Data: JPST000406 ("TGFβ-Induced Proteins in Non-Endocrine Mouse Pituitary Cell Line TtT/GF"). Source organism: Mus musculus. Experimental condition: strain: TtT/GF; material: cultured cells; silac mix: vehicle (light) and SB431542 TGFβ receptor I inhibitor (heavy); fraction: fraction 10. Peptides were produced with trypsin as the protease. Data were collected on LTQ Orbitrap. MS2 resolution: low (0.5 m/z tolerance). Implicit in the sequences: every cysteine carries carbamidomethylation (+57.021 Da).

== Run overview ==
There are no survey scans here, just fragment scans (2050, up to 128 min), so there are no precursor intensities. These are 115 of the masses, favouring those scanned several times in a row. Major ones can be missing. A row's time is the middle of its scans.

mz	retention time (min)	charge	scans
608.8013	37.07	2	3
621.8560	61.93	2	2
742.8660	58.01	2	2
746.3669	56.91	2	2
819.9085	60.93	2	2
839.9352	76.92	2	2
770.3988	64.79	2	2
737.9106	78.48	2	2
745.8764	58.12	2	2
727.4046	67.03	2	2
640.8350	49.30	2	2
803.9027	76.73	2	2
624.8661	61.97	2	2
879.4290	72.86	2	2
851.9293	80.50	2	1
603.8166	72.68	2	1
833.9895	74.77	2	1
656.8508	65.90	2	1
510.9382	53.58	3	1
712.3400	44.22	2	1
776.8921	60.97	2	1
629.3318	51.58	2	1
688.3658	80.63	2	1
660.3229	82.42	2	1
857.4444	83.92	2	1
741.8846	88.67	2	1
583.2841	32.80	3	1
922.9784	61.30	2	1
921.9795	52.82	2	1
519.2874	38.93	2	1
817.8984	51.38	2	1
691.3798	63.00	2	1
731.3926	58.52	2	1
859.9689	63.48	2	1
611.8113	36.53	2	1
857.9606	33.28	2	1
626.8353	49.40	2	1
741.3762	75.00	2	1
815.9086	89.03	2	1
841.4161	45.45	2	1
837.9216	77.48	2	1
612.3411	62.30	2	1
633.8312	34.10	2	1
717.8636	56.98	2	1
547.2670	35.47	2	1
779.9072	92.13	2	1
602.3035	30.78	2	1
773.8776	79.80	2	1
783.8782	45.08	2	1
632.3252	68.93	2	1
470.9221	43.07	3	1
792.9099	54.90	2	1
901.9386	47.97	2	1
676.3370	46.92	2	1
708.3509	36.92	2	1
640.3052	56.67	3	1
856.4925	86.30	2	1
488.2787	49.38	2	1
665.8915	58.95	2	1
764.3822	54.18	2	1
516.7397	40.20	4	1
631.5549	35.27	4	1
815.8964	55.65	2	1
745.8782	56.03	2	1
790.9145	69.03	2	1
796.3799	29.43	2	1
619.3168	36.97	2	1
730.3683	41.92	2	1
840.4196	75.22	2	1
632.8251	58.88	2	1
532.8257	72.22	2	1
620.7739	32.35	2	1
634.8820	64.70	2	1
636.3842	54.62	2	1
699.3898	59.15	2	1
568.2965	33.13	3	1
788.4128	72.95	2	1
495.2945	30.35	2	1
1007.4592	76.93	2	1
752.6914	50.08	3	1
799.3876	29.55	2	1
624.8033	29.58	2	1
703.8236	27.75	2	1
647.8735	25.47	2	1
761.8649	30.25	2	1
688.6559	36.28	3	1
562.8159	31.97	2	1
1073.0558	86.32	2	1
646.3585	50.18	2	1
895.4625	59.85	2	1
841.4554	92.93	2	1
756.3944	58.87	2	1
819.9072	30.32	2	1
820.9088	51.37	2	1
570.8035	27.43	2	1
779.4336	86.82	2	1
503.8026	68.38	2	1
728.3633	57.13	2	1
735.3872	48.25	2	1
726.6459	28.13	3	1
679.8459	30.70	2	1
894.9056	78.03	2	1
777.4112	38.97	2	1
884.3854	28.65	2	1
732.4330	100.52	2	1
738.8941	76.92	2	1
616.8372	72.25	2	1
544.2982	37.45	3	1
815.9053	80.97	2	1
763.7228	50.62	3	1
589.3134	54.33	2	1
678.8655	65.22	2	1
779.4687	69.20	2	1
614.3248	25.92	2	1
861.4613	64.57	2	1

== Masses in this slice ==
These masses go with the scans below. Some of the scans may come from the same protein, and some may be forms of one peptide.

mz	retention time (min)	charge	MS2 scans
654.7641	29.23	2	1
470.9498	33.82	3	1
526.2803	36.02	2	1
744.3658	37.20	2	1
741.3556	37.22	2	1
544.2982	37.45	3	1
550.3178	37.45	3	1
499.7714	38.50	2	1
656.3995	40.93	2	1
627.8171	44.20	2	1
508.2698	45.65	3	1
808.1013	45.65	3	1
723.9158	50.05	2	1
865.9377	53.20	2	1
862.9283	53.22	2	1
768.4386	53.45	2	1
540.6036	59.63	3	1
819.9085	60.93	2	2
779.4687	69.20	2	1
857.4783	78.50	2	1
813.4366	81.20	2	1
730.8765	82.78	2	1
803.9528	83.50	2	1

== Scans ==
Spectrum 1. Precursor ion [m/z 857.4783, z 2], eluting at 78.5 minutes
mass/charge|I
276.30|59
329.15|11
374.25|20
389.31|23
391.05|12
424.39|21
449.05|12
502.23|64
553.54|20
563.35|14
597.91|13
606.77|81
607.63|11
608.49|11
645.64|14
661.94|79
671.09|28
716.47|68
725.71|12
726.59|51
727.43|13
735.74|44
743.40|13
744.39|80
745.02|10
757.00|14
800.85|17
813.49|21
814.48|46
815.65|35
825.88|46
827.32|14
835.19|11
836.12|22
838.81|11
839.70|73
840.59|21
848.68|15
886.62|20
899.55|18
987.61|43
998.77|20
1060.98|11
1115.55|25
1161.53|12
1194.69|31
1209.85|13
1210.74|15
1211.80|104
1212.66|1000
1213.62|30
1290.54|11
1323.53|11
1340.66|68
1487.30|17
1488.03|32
ID: ILFQPQTAVYESLAK(+6.02)
Reliability: 99%
Runners-up: none
Source protein: SEC24 homolog D, COPII coat complex component (Sec24d, Q6NXL1)
Annotated peaks: y4 = 424.39 | y5 = 553.54 | y6 = 716.47 | y9 = 987.61 | y10 = 1115.55 | y11 = 1212.66 | y11++ = 606.77 | y12 = 1340.66 | y12++ = 671.09 | y13++ = 744.39 | b3 = 374.25 | b4 = 502.23 | y11-H2O = 1194.69 | y12-H2O++ = 661.94 | y11 M+1 = 1213.62

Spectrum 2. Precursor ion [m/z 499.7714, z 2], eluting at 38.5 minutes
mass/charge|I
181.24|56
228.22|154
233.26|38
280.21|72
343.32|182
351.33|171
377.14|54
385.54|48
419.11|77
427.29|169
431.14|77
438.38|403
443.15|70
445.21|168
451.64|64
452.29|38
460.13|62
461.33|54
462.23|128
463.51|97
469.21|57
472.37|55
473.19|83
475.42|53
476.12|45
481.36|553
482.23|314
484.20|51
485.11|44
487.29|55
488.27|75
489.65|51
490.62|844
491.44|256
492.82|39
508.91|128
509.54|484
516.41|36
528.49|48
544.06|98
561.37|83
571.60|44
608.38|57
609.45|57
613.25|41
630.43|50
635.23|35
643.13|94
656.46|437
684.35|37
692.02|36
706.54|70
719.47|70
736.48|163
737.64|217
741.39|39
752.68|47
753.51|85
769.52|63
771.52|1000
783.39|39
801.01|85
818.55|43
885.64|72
ID: LNDFASAVR(+6.02)
Reliability: 99%
Runners-up: none
Source protein: Cytochrome c oxidase subunit 5A, mitochondrial (Cox5a, P12787)
Annotated peaks: y1 = 181.24 | y2 = 280.21 | y3 = 351.33 | y4 = 438.38 | y5 = 509.54 | y6 = 656.46 | y7 = 771.52 | y8 = 885.64 | b2 = 228.22 | b3 = 343.32 | b5 = 561.37 | b7 = 719.47 | b8 = 818.55 | y7-H2O = 753.51 | b4-H2O = 472.37 | b6-H2O = 630.43 | precursor-H2O++ = 490.62

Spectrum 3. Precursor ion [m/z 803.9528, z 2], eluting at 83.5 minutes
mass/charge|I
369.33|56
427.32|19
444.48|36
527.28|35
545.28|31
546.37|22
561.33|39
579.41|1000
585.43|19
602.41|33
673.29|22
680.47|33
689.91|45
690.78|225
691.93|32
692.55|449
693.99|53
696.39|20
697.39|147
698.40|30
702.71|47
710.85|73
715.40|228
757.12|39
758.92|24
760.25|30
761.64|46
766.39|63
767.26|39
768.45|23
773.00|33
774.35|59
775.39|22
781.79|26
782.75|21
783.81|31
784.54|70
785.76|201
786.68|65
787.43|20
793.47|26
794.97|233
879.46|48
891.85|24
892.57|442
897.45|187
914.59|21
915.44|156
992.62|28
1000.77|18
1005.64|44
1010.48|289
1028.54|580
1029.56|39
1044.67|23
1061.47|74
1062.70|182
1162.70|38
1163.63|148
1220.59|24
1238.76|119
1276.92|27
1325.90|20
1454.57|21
ID: SDQLTGLSLLPLSEK(+6.02)
Reliability: 99%
Runners-up: none
Source protein: Plectin (Plec, Q9QXS1)
Annotated peaks: y3 = 369.33 | y5 = 579.41 | y6 = 692.55 | y8 = 892.57 | y9 = 1005.64 | y10 = 1062.70 | y11 = 1163.63 | y12 = 1276.92 | b5 = 545.28 | b6 = 602.41 | b7 = 715.40 | b9 = 915.44 | b10 = 1028.54 | b12 = 1238.76 | b13 = 1325.90 | y5-H2O = 561.33 | y10-H2O = 1044.67 | b4-NH3 = 427.32 | b5-H2O = 527.28 | b6-NH3 = 585.43 | b7-H2O = 697.39 | b8-H2O = 784.54 | b9-H2O = 897.45 | b10-H2O = 1010.48 | precursor-H2O++ = 794.97 | b10 M+1 = 1029.56

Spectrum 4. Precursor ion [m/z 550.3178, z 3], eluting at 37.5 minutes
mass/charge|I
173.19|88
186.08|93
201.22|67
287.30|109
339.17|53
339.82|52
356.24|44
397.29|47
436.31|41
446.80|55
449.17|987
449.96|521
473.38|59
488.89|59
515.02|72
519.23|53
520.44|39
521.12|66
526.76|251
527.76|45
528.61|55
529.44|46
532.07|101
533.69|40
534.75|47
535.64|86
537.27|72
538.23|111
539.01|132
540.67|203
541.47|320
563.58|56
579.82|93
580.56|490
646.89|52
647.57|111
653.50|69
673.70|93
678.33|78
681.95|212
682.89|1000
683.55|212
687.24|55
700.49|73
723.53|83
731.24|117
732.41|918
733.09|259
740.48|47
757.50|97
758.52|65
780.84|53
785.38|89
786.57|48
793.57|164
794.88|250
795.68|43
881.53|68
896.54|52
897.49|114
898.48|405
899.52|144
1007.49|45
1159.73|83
ID: ANVAK(+6.02)PGLVDDFEK(+6.02)K(+6.02)
Reliability: 99%
Runners-up: none
Source protein: ATP synthase peripheral stalk subunit d, mitochondrial (Atp5pd, Q9DCX2)
Annotated peaks: y2 = 287.30 | y4 = 563.58 | y5 = 678.33 | y5++ = 339.82 | y6 = 793.57 | y6++ = 397.29 | y7++ = 446.80 | y9++ = 532.07 | y10 = 1159.73 | y10++ = 580.56 | y11++ = 647.57 | y12++ = 682.89 | y13++ = 732.41 | y14+++ = 526.76 | b2 = 186.08 | b4 = 356.24 | b8 = 757.50 | b13++ = 681.95 | y13-H2O++ = 723.53 | b4-NH3 = 339.17 | b5-NH3 = 473.38

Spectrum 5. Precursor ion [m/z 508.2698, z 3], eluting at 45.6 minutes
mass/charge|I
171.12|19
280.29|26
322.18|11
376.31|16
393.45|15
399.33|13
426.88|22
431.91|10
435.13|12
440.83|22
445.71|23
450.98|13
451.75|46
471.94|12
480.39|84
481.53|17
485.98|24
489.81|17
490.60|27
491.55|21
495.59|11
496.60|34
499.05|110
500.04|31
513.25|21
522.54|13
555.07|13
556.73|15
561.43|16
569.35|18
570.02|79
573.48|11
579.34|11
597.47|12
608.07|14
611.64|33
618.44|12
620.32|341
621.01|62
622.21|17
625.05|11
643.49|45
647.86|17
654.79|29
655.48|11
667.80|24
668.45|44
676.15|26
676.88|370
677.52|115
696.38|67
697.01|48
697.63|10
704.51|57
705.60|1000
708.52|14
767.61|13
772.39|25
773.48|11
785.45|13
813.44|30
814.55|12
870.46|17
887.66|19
ID: IGITNHDEYSLVR(+6.02)
Reliability: 99%
Runners-up: none
Source protein: Talin-1 (Tln1, P26039)
Annotated peaks: y2 = 280.29 | y4 = 480.39 | y5 = 643.49 | y6 = 772.39 | y9++ = 570.02 | y10++ = 620.32 | y11++ = 676.88 | y12++ = 705.60 | b8++ = 440.83 | y12-H2O++ = 696.38 | y4 M+1 = 481.53 | y6 M+1 = 773.48

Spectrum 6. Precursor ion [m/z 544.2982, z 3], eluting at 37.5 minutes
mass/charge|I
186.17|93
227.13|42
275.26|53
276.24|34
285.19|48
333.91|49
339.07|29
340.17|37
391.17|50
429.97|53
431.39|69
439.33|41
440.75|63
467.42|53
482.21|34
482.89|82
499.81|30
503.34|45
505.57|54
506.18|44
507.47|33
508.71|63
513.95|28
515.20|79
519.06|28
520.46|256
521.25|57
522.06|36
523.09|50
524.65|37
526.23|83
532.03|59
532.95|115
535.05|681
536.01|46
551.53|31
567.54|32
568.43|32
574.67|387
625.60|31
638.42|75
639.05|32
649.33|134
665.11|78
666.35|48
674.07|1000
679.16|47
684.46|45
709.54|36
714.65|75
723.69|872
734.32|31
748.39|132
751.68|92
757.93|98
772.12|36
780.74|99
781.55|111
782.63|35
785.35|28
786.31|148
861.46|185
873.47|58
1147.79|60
Compared with scan 4, this peptide measures about 18.06 Da lighter. Shared peaks include that scan's b2. Shifted by that mass, divided by the ion's charge: that scan's y12++ to 674.07, y13++ to 723.69.
ID: ANVAKPGLVDDFEKK
Reliability: 99%
Runners-up: none
Source protein: ATP synthase peripheral stalk subunit d, mitochondrial (Atp5pd, Q9DCX2)
Annotated peaks: y2 = 275.26 | y4 = 551.53 | y6 = 781.55 | y9++ = 526.23 | y10 = 1147.79 | y10++ = 574.67 | y12++ = 674.07 | y13++ = 723.69 | y13+++ = 482.89 | y14++ = 780.74 | b2 = 186.17 | b3 = 285.19 | b8 = 751.68 | b13++ = 679.16 | y5-NH3 = 649.33 | b5-NH3 = 467.42 | y6 M+1 = 782.63

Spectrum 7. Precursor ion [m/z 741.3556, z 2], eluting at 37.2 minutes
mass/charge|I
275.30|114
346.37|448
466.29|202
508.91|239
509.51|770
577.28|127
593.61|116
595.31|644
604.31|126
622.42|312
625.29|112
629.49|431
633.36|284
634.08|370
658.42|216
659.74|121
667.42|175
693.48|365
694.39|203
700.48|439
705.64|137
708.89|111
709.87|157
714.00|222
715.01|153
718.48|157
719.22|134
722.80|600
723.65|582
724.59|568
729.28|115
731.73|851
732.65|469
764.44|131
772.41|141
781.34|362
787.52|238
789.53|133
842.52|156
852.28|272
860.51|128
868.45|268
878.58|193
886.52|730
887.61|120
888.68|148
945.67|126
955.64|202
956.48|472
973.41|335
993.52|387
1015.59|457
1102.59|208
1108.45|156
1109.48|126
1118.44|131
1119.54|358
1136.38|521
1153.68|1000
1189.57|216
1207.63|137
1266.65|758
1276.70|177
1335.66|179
ID: SQICDNAALYAQK
Reliability: 99%
Runners-up: none
Source protein: Exportin-2 (Cse1l, Q9ERK4)
Annotated peaks: y2 = 275.30 | y3 = 346.37 | y4 = 509.51 | y5 = 622.42 | y6 = 693.48 | y7 = 764.44 | y8 = 878.58 | y9 = 993.52 | y10 = 1153.68 | y10++ = 577.28 | y11 = 1266.65 | y11++ = 634.08 | b5 = 604.31 | b6 = 718.48 | b7 = 789.53 | b8 = 860.51 | b9 = 973.41 | b10 = 1136.38 | b11 = 1207.63 | b12 = 1335.66 | b7-NH3 = 772.41 | b8-H2O = 842.52 | b10-H2O = 1118.44 | b11-H2O = 1189.57 | y6 M+1 = 694.39

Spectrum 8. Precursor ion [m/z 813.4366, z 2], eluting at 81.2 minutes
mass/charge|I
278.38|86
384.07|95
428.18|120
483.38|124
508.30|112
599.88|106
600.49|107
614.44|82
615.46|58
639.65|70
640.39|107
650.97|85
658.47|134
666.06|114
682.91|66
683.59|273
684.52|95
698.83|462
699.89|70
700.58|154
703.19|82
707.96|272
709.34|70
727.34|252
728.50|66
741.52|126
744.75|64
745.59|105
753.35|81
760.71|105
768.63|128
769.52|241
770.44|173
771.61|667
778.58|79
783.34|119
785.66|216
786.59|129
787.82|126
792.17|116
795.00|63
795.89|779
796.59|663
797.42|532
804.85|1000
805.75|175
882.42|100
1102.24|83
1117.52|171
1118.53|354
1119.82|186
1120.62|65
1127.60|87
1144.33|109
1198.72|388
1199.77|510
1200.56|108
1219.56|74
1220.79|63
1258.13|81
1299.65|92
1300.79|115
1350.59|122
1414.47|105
ID: IVNTPFQVLMNSEK(+6.02)
Reliability: 70%
Runners-up: none
Source protein: Transmembrane 9 superfamily member 4 (Tm9sf4, Q8BH24), if the peptide is right
Annotated peaks: y4 = 483.38 | y5 = 614.44 | y6 = 727.34 | y10 = 1198.72 | y10++ = 599.88 | y11 = 1299.65 | b4 = 428.18 | y6-H2O = 709.34 | b5-NH3 = 508.30 | b7-NH3 = 783.34 | b8-NH3 = 882.42 | precursor-H2O++ = 804.85 | y6 M+1 = 728.50

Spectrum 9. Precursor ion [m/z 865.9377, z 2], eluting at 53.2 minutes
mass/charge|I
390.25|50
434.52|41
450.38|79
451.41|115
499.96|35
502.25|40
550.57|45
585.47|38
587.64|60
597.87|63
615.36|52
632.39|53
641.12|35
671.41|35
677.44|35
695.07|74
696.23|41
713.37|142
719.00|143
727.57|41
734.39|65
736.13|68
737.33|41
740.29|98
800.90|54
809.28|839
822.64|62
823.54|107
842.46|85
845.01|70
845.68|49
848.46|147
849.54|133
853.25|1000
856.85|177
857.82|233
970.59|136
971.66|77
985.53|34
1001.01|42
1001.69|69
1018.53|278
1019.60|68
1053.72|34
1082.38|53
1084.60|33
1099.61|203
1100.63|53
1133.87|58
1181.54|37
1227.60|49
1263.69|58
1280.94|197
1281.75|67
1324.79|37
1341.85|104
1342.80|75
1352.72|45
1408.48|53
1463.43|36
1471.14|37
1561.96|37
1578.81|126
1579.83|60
ID: FLENQEQEYVQAVK(+6.02)
Reliability: 99%
Runners-up: none
Source protein: Annexin A1 (Anxa1, P10107)
Annotated peaks: y4 = 451.41 | y6 = 713.37 | y7 = 842.46 | y8 = 970.59 | y9 = 1099.61 | y10 = 1227.60 | y11 = 1341.85 | y11++ = 671.41 | y12++ = 736.13 | b3 = 390.25 | b5 = 632.39 | b8 = 1018.53 | b9 = 1181.54 | b10 = 1280.94 | b13 = 1578.81 | y11-NH3 = 1324.79 | b5-NH3 = 615.36 | b10-NH3 = 1263.69 | precursor-H2O++ = 856.85 | precursor-NH3++ = 857.82 | y8 M+1 = 971.66 | b8 M+1 = 1019.60 | y9 M+1 = 1100.63 | b10 M+1 = 1281.75 | y11 M+1 = 1342.80 | b13 M+1 = 1579.83

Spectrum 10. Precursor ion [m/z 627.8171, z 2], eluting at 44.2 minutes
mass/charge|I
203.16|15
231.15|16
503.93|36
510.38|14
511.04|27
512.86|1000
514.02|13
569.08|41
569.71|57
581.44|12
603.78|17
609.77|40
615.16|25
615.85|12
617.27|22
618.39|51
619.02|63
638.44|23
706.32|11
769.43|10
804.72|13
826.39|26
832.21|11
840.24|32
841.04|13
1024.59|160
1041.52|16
ID: MVPTGMGASLER(+6.02)
Reliability: 99%
Runners-up: none
Source protein: Heterogeneous nuclear ribonucleoprotein M (Hnrnpm, Q9D0E1)
Annotated peaks: y4 = 510.38 | y5 = 581.44 | y6 = 638.44 | y8 = 826.39 | y10 = 1024.59 | y10++ = 512.86 | b2 = 231.15 | b6 = 617.27 | y10-H2O++ = 503.93 | a2 = 203.16 | precursor-H2O++ = 619.02

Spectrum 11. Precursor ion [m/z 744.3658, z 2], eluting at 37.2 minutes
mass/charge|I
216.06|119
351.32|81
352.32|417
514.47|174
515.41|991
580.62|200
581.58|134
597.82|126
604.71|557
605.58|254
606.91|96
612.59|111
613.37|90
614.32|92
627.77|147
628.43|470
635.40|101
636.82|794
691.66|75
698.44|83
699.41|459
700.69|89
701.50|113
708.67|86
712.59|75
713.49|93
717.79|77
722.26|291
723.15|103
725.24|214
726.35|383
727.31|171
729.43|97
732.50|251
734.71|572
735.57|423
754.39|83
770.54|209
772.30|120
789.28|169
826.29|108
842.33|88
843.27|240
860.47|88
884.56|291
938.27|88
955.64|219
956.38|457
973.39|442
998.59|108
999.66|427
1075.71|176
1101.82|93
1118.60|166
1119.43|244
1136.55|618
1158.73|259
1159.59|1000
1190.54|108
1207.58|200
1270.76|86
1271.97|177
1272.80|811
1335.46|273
Against scan 7, the neutral mass is about 6.02 Da heavier. Recurring here: scan 7's b7, b8, b9, b10, b11 and b12. Shifted by that mass: scan 7's y3 to 352.32, y4 to 515.41, y5 to 628.43, y6 to 699.41, y7 to 770.54.
ID: SQICDNAALYAQK(+6.02)
Reliability: 99%
Runners-up: none
Source protein: Exportin-2 (Cse1l, Q9ERK4)
Annotated peaks: y3 = 352.32 | y4 = 515.41 | y5 = 628.43 | y6 = 699.41 | y7 = 770.54 | y8 = 884.56 | y9 = 999.66 | y10 = 1159.59 | y10++ = 580.62 | y11 = 1272.80 | y11++ = 636.82 | b2 = 216.06 | b7 = 789.28 | b8 = 860.47 | b9 = 973.39 | b10 = 1136.55 | b11 = 1207.58 | b12 = 1335.46 | y12-H2O++ = 691.66 | b7-NH3 = 772.30 | b8-H2O = 842.33 | b8-NH3 = 843.27 | b10-H2O = 1118.60 | b10-NH3 = 1119.43 | b11-NH3 = 1190.54

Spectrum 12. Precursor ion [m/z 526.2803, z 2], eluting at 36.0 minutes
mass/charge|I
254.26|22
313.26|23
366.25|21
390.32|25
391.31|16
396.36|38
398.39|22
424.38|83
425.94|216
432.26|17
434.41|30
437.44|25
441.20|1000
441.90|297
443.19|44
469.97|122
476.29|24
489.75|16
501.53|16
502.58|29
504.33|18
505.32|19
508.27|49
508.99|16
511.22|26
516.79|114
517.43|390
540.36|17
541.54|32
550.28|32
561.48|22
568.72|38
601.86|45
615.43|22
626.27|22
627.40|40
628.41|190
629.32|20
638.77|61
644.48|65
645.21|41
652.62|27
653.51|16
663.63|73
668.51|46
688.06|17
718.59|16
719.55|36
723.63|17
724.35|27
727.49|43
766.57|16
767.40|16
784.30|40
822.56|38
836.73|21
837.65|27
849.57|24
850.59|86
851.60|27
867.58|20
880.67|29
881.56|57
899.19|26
ID: LGPGVSDICK(+6.02)
Reliability: 99%
Runners-up: none
Source protein: Prosaposin (Psap, Q61207)
Annotated peaks: y2 = 313.26 | y5 = 628.41 | y6 = 727.49 | y8++ = 441.20 | y9++ = 469.97 | b5 = 424.38 | a5 = 396.36 | precursor-H2O++ = 517.43 | y5 M+1 = 629.32

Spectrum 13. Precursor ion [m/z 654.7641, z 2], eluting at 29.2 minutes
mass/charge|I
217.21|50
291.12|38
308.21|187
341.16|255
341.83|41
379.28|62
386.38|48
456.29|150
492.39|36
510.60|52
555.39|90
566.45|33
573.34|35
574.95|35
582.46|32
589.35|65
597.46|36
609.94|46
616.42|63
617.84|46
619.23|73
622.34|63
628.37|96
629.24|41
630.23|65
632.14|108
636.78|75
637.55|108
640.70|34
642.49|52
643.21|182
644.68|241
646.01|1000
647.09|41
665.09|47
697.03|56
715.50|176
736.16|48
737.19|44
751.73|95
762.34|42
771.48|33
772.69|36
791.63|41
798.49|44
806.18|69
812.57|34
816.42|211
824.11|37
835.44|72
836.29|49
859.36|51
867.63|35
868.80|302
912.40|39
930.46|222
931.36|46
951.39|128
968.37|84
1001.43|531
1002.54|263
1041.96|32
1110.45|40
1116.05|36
ID: FCANTCVDCR(+6.02)
Reliability: 99%
Runners-up: none
Source protein: Four and a half LIM domains protein 1 (Fhl1, P97447)
Annotated peaks: y2 = 341.16 | y3 = 456.29 | y4 = 555.39 | y5 = 715.50 | y6 = 816.42 | y7 = 930.46 | y8 = 1001.43 | b2 = 308.21 | b3 = 379.28 | b8 = 968.37 | y6-H2O = 798.49 | y7-H2O = 912.40 | b7-H2O = 835.44 | b8-NH3 = 951.39 | b9-H2O = 1110.45 | precursor-H2O++ = 646.01 | y7 M+1 = 931.36 | y8 M+1 = 1002.54

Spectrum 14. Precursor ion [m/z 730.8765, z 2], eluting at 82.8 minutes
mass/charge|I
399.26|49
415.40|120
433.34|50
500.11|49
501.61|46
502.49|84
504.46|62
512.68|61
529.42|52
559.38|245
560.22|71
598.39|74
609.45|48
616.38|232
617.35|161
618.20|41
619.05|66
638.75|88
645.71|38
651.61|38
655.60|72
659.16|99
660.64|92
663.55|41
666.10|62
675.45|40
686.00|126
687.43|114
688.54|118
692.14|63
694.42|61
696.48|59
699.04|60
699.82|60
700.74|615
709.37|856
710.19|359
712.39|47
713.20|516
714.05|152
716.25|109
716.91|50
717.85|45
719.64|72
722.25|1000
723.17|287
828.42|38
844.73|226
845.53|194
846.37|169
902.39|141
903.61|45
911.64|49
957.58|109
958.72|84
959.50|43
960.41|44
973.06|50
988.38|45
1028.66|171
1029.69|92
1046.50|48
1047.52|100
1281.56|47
ID: GDFIALDLGGSSFR(+6.02)
Reliability: 99%
Runners-up: none
Source protein: Hexokinase-1 (Hk1, P17710)
Annotated peaks: y3 = 415.40 | y4 = 502.49 | y5 = 559.38 | y6 = 616.38 | y9 = 957.58 | y10 = 1028.66 | b4 = 433.34 | b5 = 504.46 | b8 = 845.53 | b9 = 902.39 | b11 = 1046.50 | y6-H2O = 598.39 | y7-NH3 = 712.39 | precursor-H2O++ = 722.25 | y5 M+1 = 560.22 | y9 M+1 = 958.72 | y10 M+1 = 1029.69

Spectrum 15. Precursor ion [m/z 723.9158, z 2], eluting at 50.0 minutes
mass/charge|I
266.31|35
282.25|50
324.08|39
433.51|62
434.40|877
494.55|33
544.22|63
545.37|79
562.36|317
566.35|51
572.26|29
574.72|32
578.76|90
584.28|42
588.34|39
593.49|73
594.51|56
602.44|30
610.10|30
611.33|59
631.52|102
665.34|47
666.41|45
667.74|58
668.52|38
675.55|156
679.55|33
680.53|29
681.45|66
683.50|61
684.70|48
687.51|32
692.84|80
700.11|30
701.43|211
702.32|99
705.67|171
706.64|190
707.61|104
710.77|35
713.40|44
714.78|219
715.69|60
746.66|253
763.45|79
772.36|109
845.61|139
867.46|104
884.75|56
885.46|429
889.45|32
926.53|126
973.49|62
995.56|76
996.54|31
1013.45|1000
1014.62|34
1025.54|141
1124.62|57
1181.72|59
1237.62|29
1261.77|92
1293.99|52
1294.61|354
ID: GDVTTQVALQPALK(+6.02)
Reliability: 99%
Runners-up: none
Source protein: Superoxide dismutase [Mn], mitochondrial (Sod2, P09671)
Annotated peaks: y2 = 266.31 | y4 = 434.40 | y5 = 562.36 | y6 = 675.55 | y7 = 746.66 | y8 = 845.61 | y9 = 973.49 | y11++ = 588.34 | b6 = 602.44 | b7 = 701.43 | b8 = 772.36 | b9 = 885.46 | b10 = 1013.45 | b12 = 1181.72 | b13 = 1294.61 | y5-NH3 = 545.37 | b6-H2O = 584.28 | b7-H2O = 683.50 | b9-H2O = 867.46 | b10-H2O = 995.56 | precursor-H2O++ = 714.78 | b7 M+1 = 702.32 | b10 M+1 = 1014.62

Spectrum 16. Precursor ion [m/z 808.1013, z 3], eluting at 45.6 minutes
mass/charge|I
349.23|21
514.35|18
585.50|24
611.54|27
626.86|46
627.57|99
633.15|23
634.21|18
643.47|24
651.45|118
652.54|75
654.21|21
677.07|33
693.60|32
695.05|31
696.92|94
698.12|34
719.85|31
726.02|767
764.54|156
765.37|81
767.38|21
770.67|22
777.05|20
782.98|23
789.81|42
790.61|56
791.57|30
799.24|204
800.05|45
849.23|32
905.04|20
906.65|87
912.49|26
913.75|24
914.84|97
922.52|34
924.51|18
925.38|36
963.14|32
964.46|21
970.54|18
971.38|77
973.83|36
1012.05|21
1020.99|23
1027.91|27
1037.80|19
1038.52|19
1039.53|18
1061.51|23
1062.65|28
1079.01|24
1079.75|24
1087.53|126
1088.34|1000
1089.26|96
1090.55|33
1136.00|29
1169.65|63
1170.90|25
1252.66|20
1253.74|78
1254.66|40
ID: IK(+6.02)PHLMSQEVPEDWDK(+6.02)QPVK(+6.02)
Reliability: 99%
Runners-up: none
Source protein: Protein disulfide-isomerase (P4hb, P09103)
Annotated peaks: y3 = 349.23 | y7 = 912.49 | y10++ = 627.57 | y15++ = 914.84 | y18++ = 1088.34 | b10 = 1169.65 | b15++ = 906.65

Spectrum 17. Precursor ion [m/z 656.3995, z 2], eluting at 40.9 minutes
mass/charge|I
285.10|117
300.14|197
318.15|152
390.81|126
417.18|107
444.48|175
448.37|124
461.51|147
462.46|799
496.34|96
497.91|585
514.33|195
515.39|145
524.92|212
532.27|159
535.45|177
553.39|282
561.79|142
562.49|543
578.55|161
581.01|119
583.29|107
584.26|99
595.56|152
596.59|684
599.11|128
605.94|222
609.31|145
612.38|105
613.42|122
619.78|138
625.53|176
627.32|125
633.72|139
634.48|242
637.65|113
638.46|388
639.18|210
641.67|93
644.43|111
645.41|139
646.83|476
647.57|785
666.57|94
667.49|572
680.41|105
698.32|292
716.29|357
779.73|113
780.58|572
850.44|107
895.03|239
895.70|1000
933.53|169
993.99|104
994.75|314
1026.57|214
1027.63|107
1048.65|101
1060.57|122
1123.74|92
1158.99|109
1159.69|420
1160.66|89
ID: TSEVDLAK(+6.02)PLVK(+6.02)
Reliability: 99%
Runners-up: none
Source protein: Programmed cell death 6-interacting protein (Pdcd6ip, Q9WU78)
Annotated peaks: y4 = 462.46 | y5 = 596.59 | y6 = 667.49 | y7 = 780.58 | y7++ = 390.81 | y8 = 895.70 | y8++ = 448.37 | y9 = 994.75 | y9++ = 497.91 | y10 = 1123.74 | y10++ = 562.49 | y11++ = 605.94 | b3 = 318.15 | b4 = 417.18 | b5 = 532.27 | b6 = 645.41 | b7 = 716.29 | b8 = 850.44 | b10 = 1060.57 | b11 = 1159.69 | y5-H2O = 578.55 | b3-H2O = 300.14 | b5-H2O = 514.33 | b6-H2O = 627.32 | b7-H2O = 698.32 | precursor-H2O++ = 647.57 | b11 M+1 = 1160.66

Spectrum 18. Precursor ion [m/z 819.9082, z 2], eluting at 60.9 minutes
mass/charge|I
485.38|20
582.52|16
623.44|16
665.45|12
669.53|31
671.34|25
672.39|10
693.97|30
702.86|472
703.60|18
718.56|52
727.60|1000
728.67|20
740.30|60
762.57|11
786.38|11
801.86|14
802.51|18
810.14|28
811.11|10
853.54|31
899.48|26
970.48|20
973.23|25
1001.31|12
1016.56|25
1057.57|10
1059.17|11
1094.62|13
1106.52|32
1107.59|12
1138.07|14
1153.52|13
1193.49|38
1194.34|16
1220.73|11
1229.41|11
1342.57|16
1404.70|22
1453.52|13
ID: YAPSGFYIASGDISGK(+6.02)
Reliability: 99%
Runners-up: none
Source protein: WD repeat-containing protein 1 (Wdr1, O88342)
Annotated peaks: y7 = 669.53 | y8 = 740.30 | y9 = 853.54 | y10 = 1016.56 | y14 = 1404.70 | y14++ = 702.86 | b8 = 899.48 | b9 = 970.48 | y14-H2O++ = 693.97

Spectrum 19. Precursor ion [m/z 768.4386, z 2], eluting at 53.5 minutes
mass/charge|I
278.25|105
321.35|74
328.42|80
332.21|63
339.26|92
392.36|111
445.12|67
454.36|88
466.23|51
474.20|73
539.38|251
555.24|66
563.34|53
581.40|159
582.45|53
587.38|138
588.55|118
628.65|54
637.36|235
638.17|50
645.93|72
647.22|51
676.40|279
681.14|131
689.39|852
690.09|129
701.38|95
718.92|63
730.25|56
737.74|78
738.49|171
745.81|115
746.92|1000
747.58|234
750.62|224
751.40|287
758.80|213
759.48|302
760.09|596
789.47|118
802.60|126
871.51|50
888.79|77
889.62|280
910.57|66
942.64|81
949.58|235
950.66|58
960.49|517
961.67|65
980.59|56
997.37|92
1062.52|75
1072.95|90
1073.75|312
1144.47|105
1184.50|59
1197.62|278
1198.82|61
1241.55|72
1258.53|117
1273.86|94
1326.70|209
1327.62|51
ID: VYSILASTLK(+6.02)DEGK(+6.02)
Reliability: 99%
Runners-up: none
Source protein: WD repeat-containing protein 1 (Wdr1, O88342)
Annotated peaks: y3 = 339.26 | y4 = 454.36 | y6 = 701.38 | y7 = 802.60 | y8 = 889.62 | y9 = 960.49 | y10 = 1073.75 | y12 = 1273.86 | y12++ = 637.36 | y13++ = 718.92 | b11 = 1197.62 | b12 = 1326.70 | y3-H2O = 321.35 | y8-H2O = 871.51 | y9-H2O = 942.64 | b3-H2O = 332.21 | precursor-H2O++ = 759.48 | y9 M+1 = 961.67 | b12 M+1 = 1327.62

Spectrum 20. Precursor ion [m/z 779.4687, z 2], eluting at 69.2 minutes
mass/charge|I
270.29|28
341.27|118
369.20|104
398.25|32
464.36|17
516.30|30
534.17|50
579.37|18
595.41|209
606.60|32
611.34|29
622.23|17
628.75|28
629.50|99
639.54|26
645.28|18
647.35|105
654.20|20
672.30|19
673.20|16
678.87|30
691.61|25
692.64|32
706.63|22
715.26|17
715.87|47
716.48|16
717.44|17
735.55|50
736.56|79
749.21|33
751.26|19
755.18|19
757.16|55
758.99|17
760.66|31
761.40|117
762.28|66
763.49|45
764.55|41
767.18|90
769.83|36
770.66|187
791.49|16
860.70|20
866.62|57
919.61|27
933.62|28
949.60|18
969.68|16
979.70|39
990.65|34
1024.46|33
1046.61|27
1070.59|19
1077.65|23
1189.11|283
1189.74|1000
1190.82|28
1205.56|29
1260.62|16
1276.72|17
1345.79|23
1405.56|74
ID: VLGVPIIVQASQAEK(+6.02)
Reliability: 99%
Runners-up: none
Source protein: RNA-binding protein 39 (Rbm39, Q8VH51)
Annotated peaks: y6 = 639.54 | y7 = 767.18 | y8 = 866.62 | y9 = 979.70 | y11 = 1189.74 | y11++ = 595.41 | y13 = 1345.79 | b3 = 270.29 | b4 = 369.20 | b7 = 692.64 | b9 = 919.61 | b10 = 990.65 | b11 = 1077.65 | b12 = 1205.56 | a4 = 341.27 | precursor-H2O++ = 770.66 | y11 M+1 = 1190.82

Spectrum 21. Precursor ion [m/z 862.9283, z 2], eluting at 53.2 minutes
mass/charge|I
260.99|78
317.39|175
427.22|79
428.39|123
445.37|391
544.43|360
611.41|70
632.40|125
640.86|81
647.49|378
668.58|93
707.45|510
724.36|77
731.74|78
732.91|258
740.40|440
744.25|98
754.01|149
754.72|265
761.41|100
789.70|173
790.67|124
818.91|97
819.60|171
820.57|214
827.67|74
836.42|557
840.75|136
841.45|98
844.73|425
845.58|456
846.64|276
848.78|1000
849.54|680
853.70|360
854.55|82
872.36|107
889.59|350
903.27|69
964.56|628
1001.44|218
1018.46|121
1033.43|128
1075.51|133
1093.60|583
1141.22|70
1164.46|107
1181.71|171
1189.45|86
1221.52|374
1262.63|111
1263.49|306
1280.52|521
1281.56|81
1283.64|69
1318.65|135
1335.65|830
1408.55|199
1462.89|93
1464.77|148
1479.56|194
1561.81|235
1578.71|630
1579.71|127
Compared with scan 9, the neutral mass is about 6.02 Da lighter. Shared peaks include scan 9's b5, b8, b9, b10 and b13. Shifted by that mass: that scan's y4 to 445.37, y6 to 707.45, y7 to 836.42, y8 to 964.56, y9 to 1093.60.
ID: FLENQEQEYVQAVK
Reliability: 99%
Runners-up: none
Source protein: Annexin A1 (Anxa1, P10107)
Annotated peaks: y3 = 317.39 | y4 = 445.37 | y5 = 544.43 | y6 = 707.45 | y7 = 836.42 | y8 = 964.56 | y9 = 1093.60 | y10 = 1221.52 | y10++ = 611.41 | y11 = 1335.65 | y11++ = 668.58 | y12 = 1464.77 | y12++ = 732.91 | y13++ = 789.70 | b2 = 260.99 | b5 = 632.40 | b6 = 761.41 | b7 = 889.59 | b8 = 1018.46 | b9 = 1181.71 | b10 = 1280.52 | b11 = 1408.55 | b12 = 1479.56 | b13 = 1578.71 | y4-H2O = 427.22 | y4-NH3 = 428.39 | y9-H2O = 1075.51 | y11-NH3 = 1318.65 | b6-NH3 = 744.25 | b7-NH3 = 872.36 | b8-NH3 = 1001.44 | b9-NH3 = 1164.46 | b10-H2O = 1262.63 | b13-NH3 = 1561.81 | precursor-H2O++ = 853.70 | b10 M+1 = 1281.56 | b13 M+1 = 1579.71

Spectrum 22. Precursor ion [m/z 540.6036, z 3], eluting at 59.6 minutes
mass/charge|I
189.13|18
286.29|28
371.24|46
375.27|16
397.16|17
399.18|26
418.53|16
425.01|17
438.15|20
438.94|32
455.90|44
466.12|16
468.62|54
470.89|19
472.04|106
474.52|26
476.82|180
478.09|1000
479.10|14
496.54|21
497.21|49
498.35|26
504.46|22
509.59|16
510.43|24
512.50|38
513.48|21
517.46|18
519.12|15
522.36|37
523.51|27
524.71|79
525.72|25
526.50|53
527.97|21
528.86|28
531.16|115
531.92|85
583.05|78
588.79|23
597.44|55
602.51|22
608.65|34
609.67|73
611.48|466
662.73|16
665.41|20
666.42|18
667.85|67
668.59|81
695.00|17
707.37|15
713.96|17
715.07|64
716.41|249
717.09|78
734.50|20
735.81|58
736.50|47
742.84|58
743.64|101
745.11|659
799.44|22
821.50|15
ID: MGPLGLDHMASSIER(+6.02)
Reliability: 99%
Runners-up: none
Source protein: Heterogeneous nuclear ribonucleoprotein M (Hnrnpm, Q9D0E1)
Annotated peaks: y4 = 510.43 | y5 = 597.44 | y6 = 668.59 | y7 = 799.44 | y9++ = 526.50 | y10++ = 583.05 | y11++ = 611.48 | y13++ = 716.41 | y13+++ = 478.09 | y14++ = 745.11 | b3 = 286.29 | b4 = 399.18 | b9++ = 476.82 | b10++ = 512.50 | y13-H2O+++ = 472.04

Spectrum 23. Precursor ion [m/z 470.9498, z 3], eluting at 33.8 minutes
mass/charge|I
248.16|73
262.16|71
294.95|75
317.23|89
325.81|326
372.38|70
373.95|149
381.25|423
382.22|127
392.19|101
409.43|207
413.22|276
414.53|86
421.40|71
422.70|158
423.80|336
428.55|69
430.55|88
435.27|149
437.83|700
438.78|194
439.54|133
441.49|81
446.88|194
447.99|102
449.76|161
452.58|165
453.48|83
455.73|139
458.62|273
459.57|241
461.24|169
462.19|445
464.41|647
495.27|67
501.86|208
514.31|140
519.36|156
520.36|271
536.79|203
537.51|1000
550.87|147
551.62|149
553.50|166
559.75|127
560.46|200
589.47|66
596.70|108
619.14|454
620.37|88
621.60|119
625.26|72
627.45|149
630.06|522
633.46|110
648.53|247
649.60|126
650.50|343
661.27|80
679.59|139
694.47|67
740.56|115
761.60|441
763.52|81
ID: LK(+6.02)AEAELLQQQK(+6.02)
Reliability: 99%
Runners-up: none
Source protein: Plectin (Plec, Q9QXS1)
Annotated peaks: y3 = 409.43 | y4 = 537.51 | y5 = 650.50 | y5++ = 325.81 | y6 = 763.52 | y7++ = 446.88 | b6 = 648.53 | b7 = 761.60 | b7++ = 381.25 | b8++ = 437.83 | b9++ = 501.86 | b11++ = 630.06 | y5-NH3 = 633.46 | b7-H2O++ = 372.38

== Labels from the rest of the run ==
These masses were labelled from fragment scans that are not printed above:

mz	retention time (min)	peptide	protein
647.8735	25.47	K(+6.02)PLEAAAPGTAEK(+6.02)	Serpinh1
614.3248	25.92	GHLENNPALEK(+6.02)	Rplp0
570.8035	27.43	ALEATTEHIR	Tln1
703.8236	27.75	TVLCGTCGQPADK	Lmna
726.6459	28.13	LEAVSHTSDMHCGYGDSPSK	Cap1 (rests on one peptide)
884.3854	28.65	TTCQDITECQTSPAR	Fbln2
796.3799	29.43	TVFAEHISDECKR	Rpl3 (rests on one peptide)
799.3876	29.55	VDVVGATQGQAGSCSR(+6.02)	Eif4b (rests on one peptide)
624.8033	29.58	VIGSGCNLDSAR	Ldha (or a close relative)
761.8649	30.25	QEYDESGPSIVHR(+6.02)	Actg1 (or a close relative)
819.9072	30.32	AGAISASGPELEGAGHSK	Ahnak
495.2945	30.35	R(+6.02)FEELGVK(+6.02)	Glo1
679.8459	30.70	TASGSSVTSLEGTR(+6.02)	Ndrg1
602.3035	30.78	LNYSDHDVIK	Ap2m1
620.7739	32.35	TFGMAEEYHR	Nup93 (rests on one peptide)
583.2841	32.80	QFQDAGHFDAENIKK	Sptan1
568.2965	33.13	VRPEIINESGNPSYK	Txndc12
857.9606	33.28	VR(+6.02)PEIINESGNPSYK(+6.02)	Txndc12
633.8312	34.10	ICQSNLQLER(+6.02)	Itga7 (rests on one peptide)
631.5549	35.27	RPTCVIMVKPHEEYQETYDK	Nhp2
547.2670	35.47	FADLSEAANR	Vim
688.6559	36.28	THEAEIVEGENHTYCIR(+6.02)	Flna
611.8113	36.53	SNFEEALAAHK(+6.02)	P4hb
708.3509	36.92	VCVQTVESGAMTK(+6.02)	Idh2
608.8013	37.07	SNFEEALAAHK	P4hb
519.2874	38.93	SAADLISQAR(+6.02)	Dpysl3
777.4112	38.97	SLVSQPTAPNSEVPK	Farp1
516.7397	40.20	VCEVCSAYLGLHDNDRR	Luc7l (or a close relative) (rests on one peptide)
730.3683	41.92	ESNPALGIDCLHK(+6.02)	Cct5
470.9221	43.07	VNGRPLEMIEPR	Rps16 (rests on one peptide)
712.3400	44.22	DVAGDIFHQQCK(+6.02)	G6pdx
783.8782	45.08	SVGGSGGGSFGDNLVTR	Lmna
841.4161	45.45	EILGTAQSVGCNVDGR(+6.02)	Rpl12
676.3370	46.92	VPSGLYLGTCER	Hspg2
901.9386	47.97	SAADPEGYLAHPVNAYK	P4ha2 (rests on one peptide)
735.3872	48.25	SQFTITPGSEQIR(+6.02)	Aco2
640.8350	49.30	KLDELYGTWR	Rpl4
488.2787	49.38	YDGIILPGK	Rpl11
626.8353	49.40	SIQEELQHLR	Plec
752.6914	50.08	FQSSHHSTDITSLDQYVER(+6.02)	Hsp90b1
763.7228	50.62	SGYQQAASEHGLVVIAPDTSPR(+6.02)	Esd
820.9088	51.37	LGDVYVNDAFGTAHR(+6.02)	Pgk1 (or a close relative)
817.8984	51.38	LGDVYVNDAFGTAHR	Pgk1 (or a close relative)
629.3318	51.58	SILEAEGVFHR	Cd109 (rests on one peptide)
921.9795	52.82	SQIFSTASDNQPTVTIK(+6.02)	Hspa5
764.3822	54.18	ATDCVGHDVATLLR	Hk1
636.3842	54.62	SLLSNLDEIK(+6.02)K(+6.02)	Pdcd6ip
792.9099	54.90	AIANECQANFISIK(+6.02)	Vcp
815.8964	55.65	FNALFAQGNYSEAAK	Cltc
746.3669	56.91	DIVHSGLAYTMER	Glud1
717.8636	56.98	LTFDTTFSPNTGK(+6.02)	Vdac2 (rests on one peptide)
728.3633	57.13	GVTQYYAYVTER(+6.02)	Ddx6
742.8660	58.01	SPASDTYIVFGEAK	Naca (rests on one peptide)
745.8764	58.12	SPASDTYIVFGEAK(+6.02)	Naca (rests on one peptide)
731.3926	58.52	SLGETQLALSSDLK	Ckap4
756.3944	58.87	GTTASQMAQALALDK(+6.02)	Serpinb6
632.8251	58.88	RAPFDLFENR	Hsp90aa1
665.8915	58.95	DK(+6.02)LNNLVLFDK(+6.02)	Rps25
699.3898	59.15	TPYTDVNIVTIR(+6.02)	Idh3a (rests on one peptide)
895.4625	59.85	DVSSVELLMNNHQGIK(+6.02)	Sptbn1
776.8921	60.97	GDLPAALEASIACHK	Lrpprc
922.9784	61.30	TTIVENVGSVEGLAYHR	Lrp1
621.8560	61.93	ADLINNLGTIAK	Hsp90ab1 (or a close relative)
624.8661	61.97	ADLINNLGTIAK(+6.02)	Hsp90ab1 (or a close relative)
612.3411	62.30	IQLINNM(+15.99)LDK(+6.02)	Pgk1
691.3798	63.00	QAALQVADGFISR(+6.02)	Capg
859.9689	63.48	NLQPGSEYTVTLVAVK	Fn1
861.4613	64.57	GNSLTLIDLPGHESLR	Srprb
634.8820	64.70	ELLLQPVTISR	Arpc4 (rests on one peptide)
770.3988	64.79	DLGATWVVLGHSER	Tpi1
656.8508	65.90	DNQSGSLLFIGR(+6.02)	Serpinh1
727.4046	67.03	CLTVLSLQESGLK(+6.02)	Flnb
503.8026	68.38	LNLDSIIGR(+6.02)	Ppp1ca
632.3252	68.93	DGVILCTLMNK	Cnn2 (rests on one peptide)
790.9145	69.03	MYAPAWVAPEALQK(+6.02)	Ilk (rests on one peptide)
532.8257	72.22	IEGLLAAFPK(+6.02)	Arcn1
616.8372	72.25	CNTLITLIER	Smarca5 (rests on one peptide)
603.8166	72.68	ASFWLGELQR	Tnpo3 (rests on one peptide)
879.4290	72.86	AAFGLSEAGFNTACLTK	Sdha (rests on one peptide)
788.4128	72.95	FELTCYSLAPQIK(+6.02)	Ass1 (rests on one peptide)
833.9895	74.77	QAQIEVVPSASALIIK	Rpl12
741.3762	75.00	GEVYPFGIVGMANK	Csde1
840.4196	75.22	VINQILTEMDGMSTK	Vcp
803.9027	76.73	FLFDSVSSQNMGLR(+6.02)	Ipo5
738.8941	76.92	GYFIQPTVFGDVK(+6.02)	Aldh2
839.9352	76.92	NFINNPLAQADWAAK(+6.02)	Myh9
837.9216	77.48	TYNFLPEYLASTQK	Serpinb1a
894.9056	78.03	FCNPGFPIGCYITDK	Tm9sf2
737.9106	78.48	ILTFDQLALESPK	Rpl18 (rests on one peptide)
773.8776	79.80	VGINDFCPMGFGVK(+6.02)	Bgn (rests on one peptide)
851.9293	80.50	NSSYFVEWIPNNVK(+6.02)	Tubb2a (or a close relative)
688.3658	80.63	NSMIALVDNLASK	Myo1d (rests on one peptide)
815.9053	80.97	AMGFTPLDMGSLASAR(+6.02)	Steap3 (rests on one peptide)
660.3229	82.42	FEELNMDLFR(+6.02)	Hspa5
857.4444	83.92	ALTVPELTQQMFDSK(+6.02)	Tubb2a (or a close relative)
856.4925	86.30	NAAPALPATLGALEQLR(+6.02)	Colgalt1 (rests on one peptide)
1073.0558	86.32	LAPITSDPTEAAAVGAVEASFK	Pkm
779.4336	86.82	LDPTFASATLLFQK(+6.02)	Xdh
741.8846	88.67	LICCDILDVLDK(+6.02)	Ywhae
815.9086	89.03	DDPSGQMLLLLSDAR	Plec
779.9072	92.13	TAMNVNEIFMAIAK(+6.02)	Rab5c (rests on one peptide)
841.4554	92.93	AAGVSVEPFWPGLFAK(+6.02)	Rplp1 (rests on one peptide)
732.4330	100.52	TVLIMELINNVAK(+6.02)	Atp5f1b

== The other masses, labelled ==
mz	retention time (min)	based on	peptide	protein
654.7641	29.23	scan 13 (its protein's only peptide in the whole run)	FCANTCVDCR(+6.02)	Fhl1 (rests on one peptide)
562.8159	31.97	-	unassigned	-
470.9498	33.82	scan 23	LK(+6.02)AEAELLQQQK(+6.02)	Plec
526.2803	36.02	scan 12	LGPGVSDICK(+6.02)	Psap
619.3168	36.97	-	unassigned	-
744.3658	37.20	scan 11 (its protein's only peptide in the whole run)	SQICDNAALYAQK(+6.02)	Cse1l (rests on one peptide)
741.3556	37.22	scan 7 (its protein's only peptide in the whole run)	SQICDNAALYAQK	Cse1l (rests on one peptide)
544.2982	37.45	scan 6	ANVAKPGLVDDFEKK	Atp5pd
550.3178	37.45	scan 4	ANVAK(+6.02)PGLVDDFEK(+6.02)K(+6.02)	Atp5pd
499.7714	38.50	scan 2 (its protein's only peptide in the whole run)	LNDFASAVR(+6.02)	Cox5a (rests on one peptide)
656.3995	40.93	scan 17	TSEVDLAK(+6.02)PLVK(+6.02)	Pdcd6ip
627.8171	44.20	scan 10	MVPTGMGASLER(+6.02)	Hnrnpm
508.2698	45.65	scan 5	IGITNHDEYSLVR(+6.02)	Tln1
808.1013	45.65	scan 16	IK(+6.02)PHLMSQEVPEDWDK(+6.02)QPVK(+6.02)	P4hb
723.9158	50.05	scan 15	GDVTTQVALQPALK(+6.02)	Sod2
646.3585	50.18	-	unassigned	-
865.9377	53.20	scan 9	FLENQEQEYVQAVK(+6.02)	Anxa1
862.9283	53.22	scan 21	FLENQEQEYVQAVK	Anxa1
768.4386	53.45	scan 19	VYSILASTLK(+6.02)DEGK(+6.02)	Wdr1
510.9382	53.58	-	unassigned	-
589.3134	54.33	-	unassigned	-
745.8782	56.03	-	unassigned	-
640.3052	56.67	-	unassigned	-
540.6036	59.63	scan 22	MGPLGLDHMASSIER(+6.02)	Hnrnpm
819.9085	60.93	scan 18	YAPSGFYIASGDISGK(+6.02)	Wdr1
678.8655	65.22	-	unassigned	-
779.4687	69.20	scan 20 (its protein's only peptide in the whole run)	VLGVPIIVQASQAEK(+6.02)	Rbm39 (rests on one peptide)
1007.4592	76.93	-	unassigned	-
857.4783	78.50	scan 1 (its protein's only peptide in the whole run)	ILFQPQTAVYESLAK(+6.02)	Sec24d (rests on one peptide)
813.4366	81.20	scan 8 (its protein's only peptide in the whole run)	IVNTPFQVLMNSEK(+6.02) (uncertain)	Tm9sf4, if the peptide is right (rests on one peptide)
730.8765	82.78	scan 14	GDFIALDLGGSSFR(+6.02)	Hk1
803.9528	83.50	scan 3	SDQLTGLSLLPLSEK(+6.02)	Plec

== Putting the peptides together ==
- Scans 3 and 23: 2 peptides of Plectin (Plec, Q9QXS1). These scans cover residues 2470-2481 and 3345-3359 of its 4691 residues.
- Scans 10 and 22: 2 peptides of Heterogeneous nuclear ribonucleoprotein M (Hnrnpm, Q9D0E1). These scans cover residues 456-470 and 531-542 of its 729 residues.
- Scans 18 and 19: 2 peptides of WD repeat-containing protein 1 (Wdr1, O88342). These scans cover residues 66-81 and 471-484 of its 606 residues.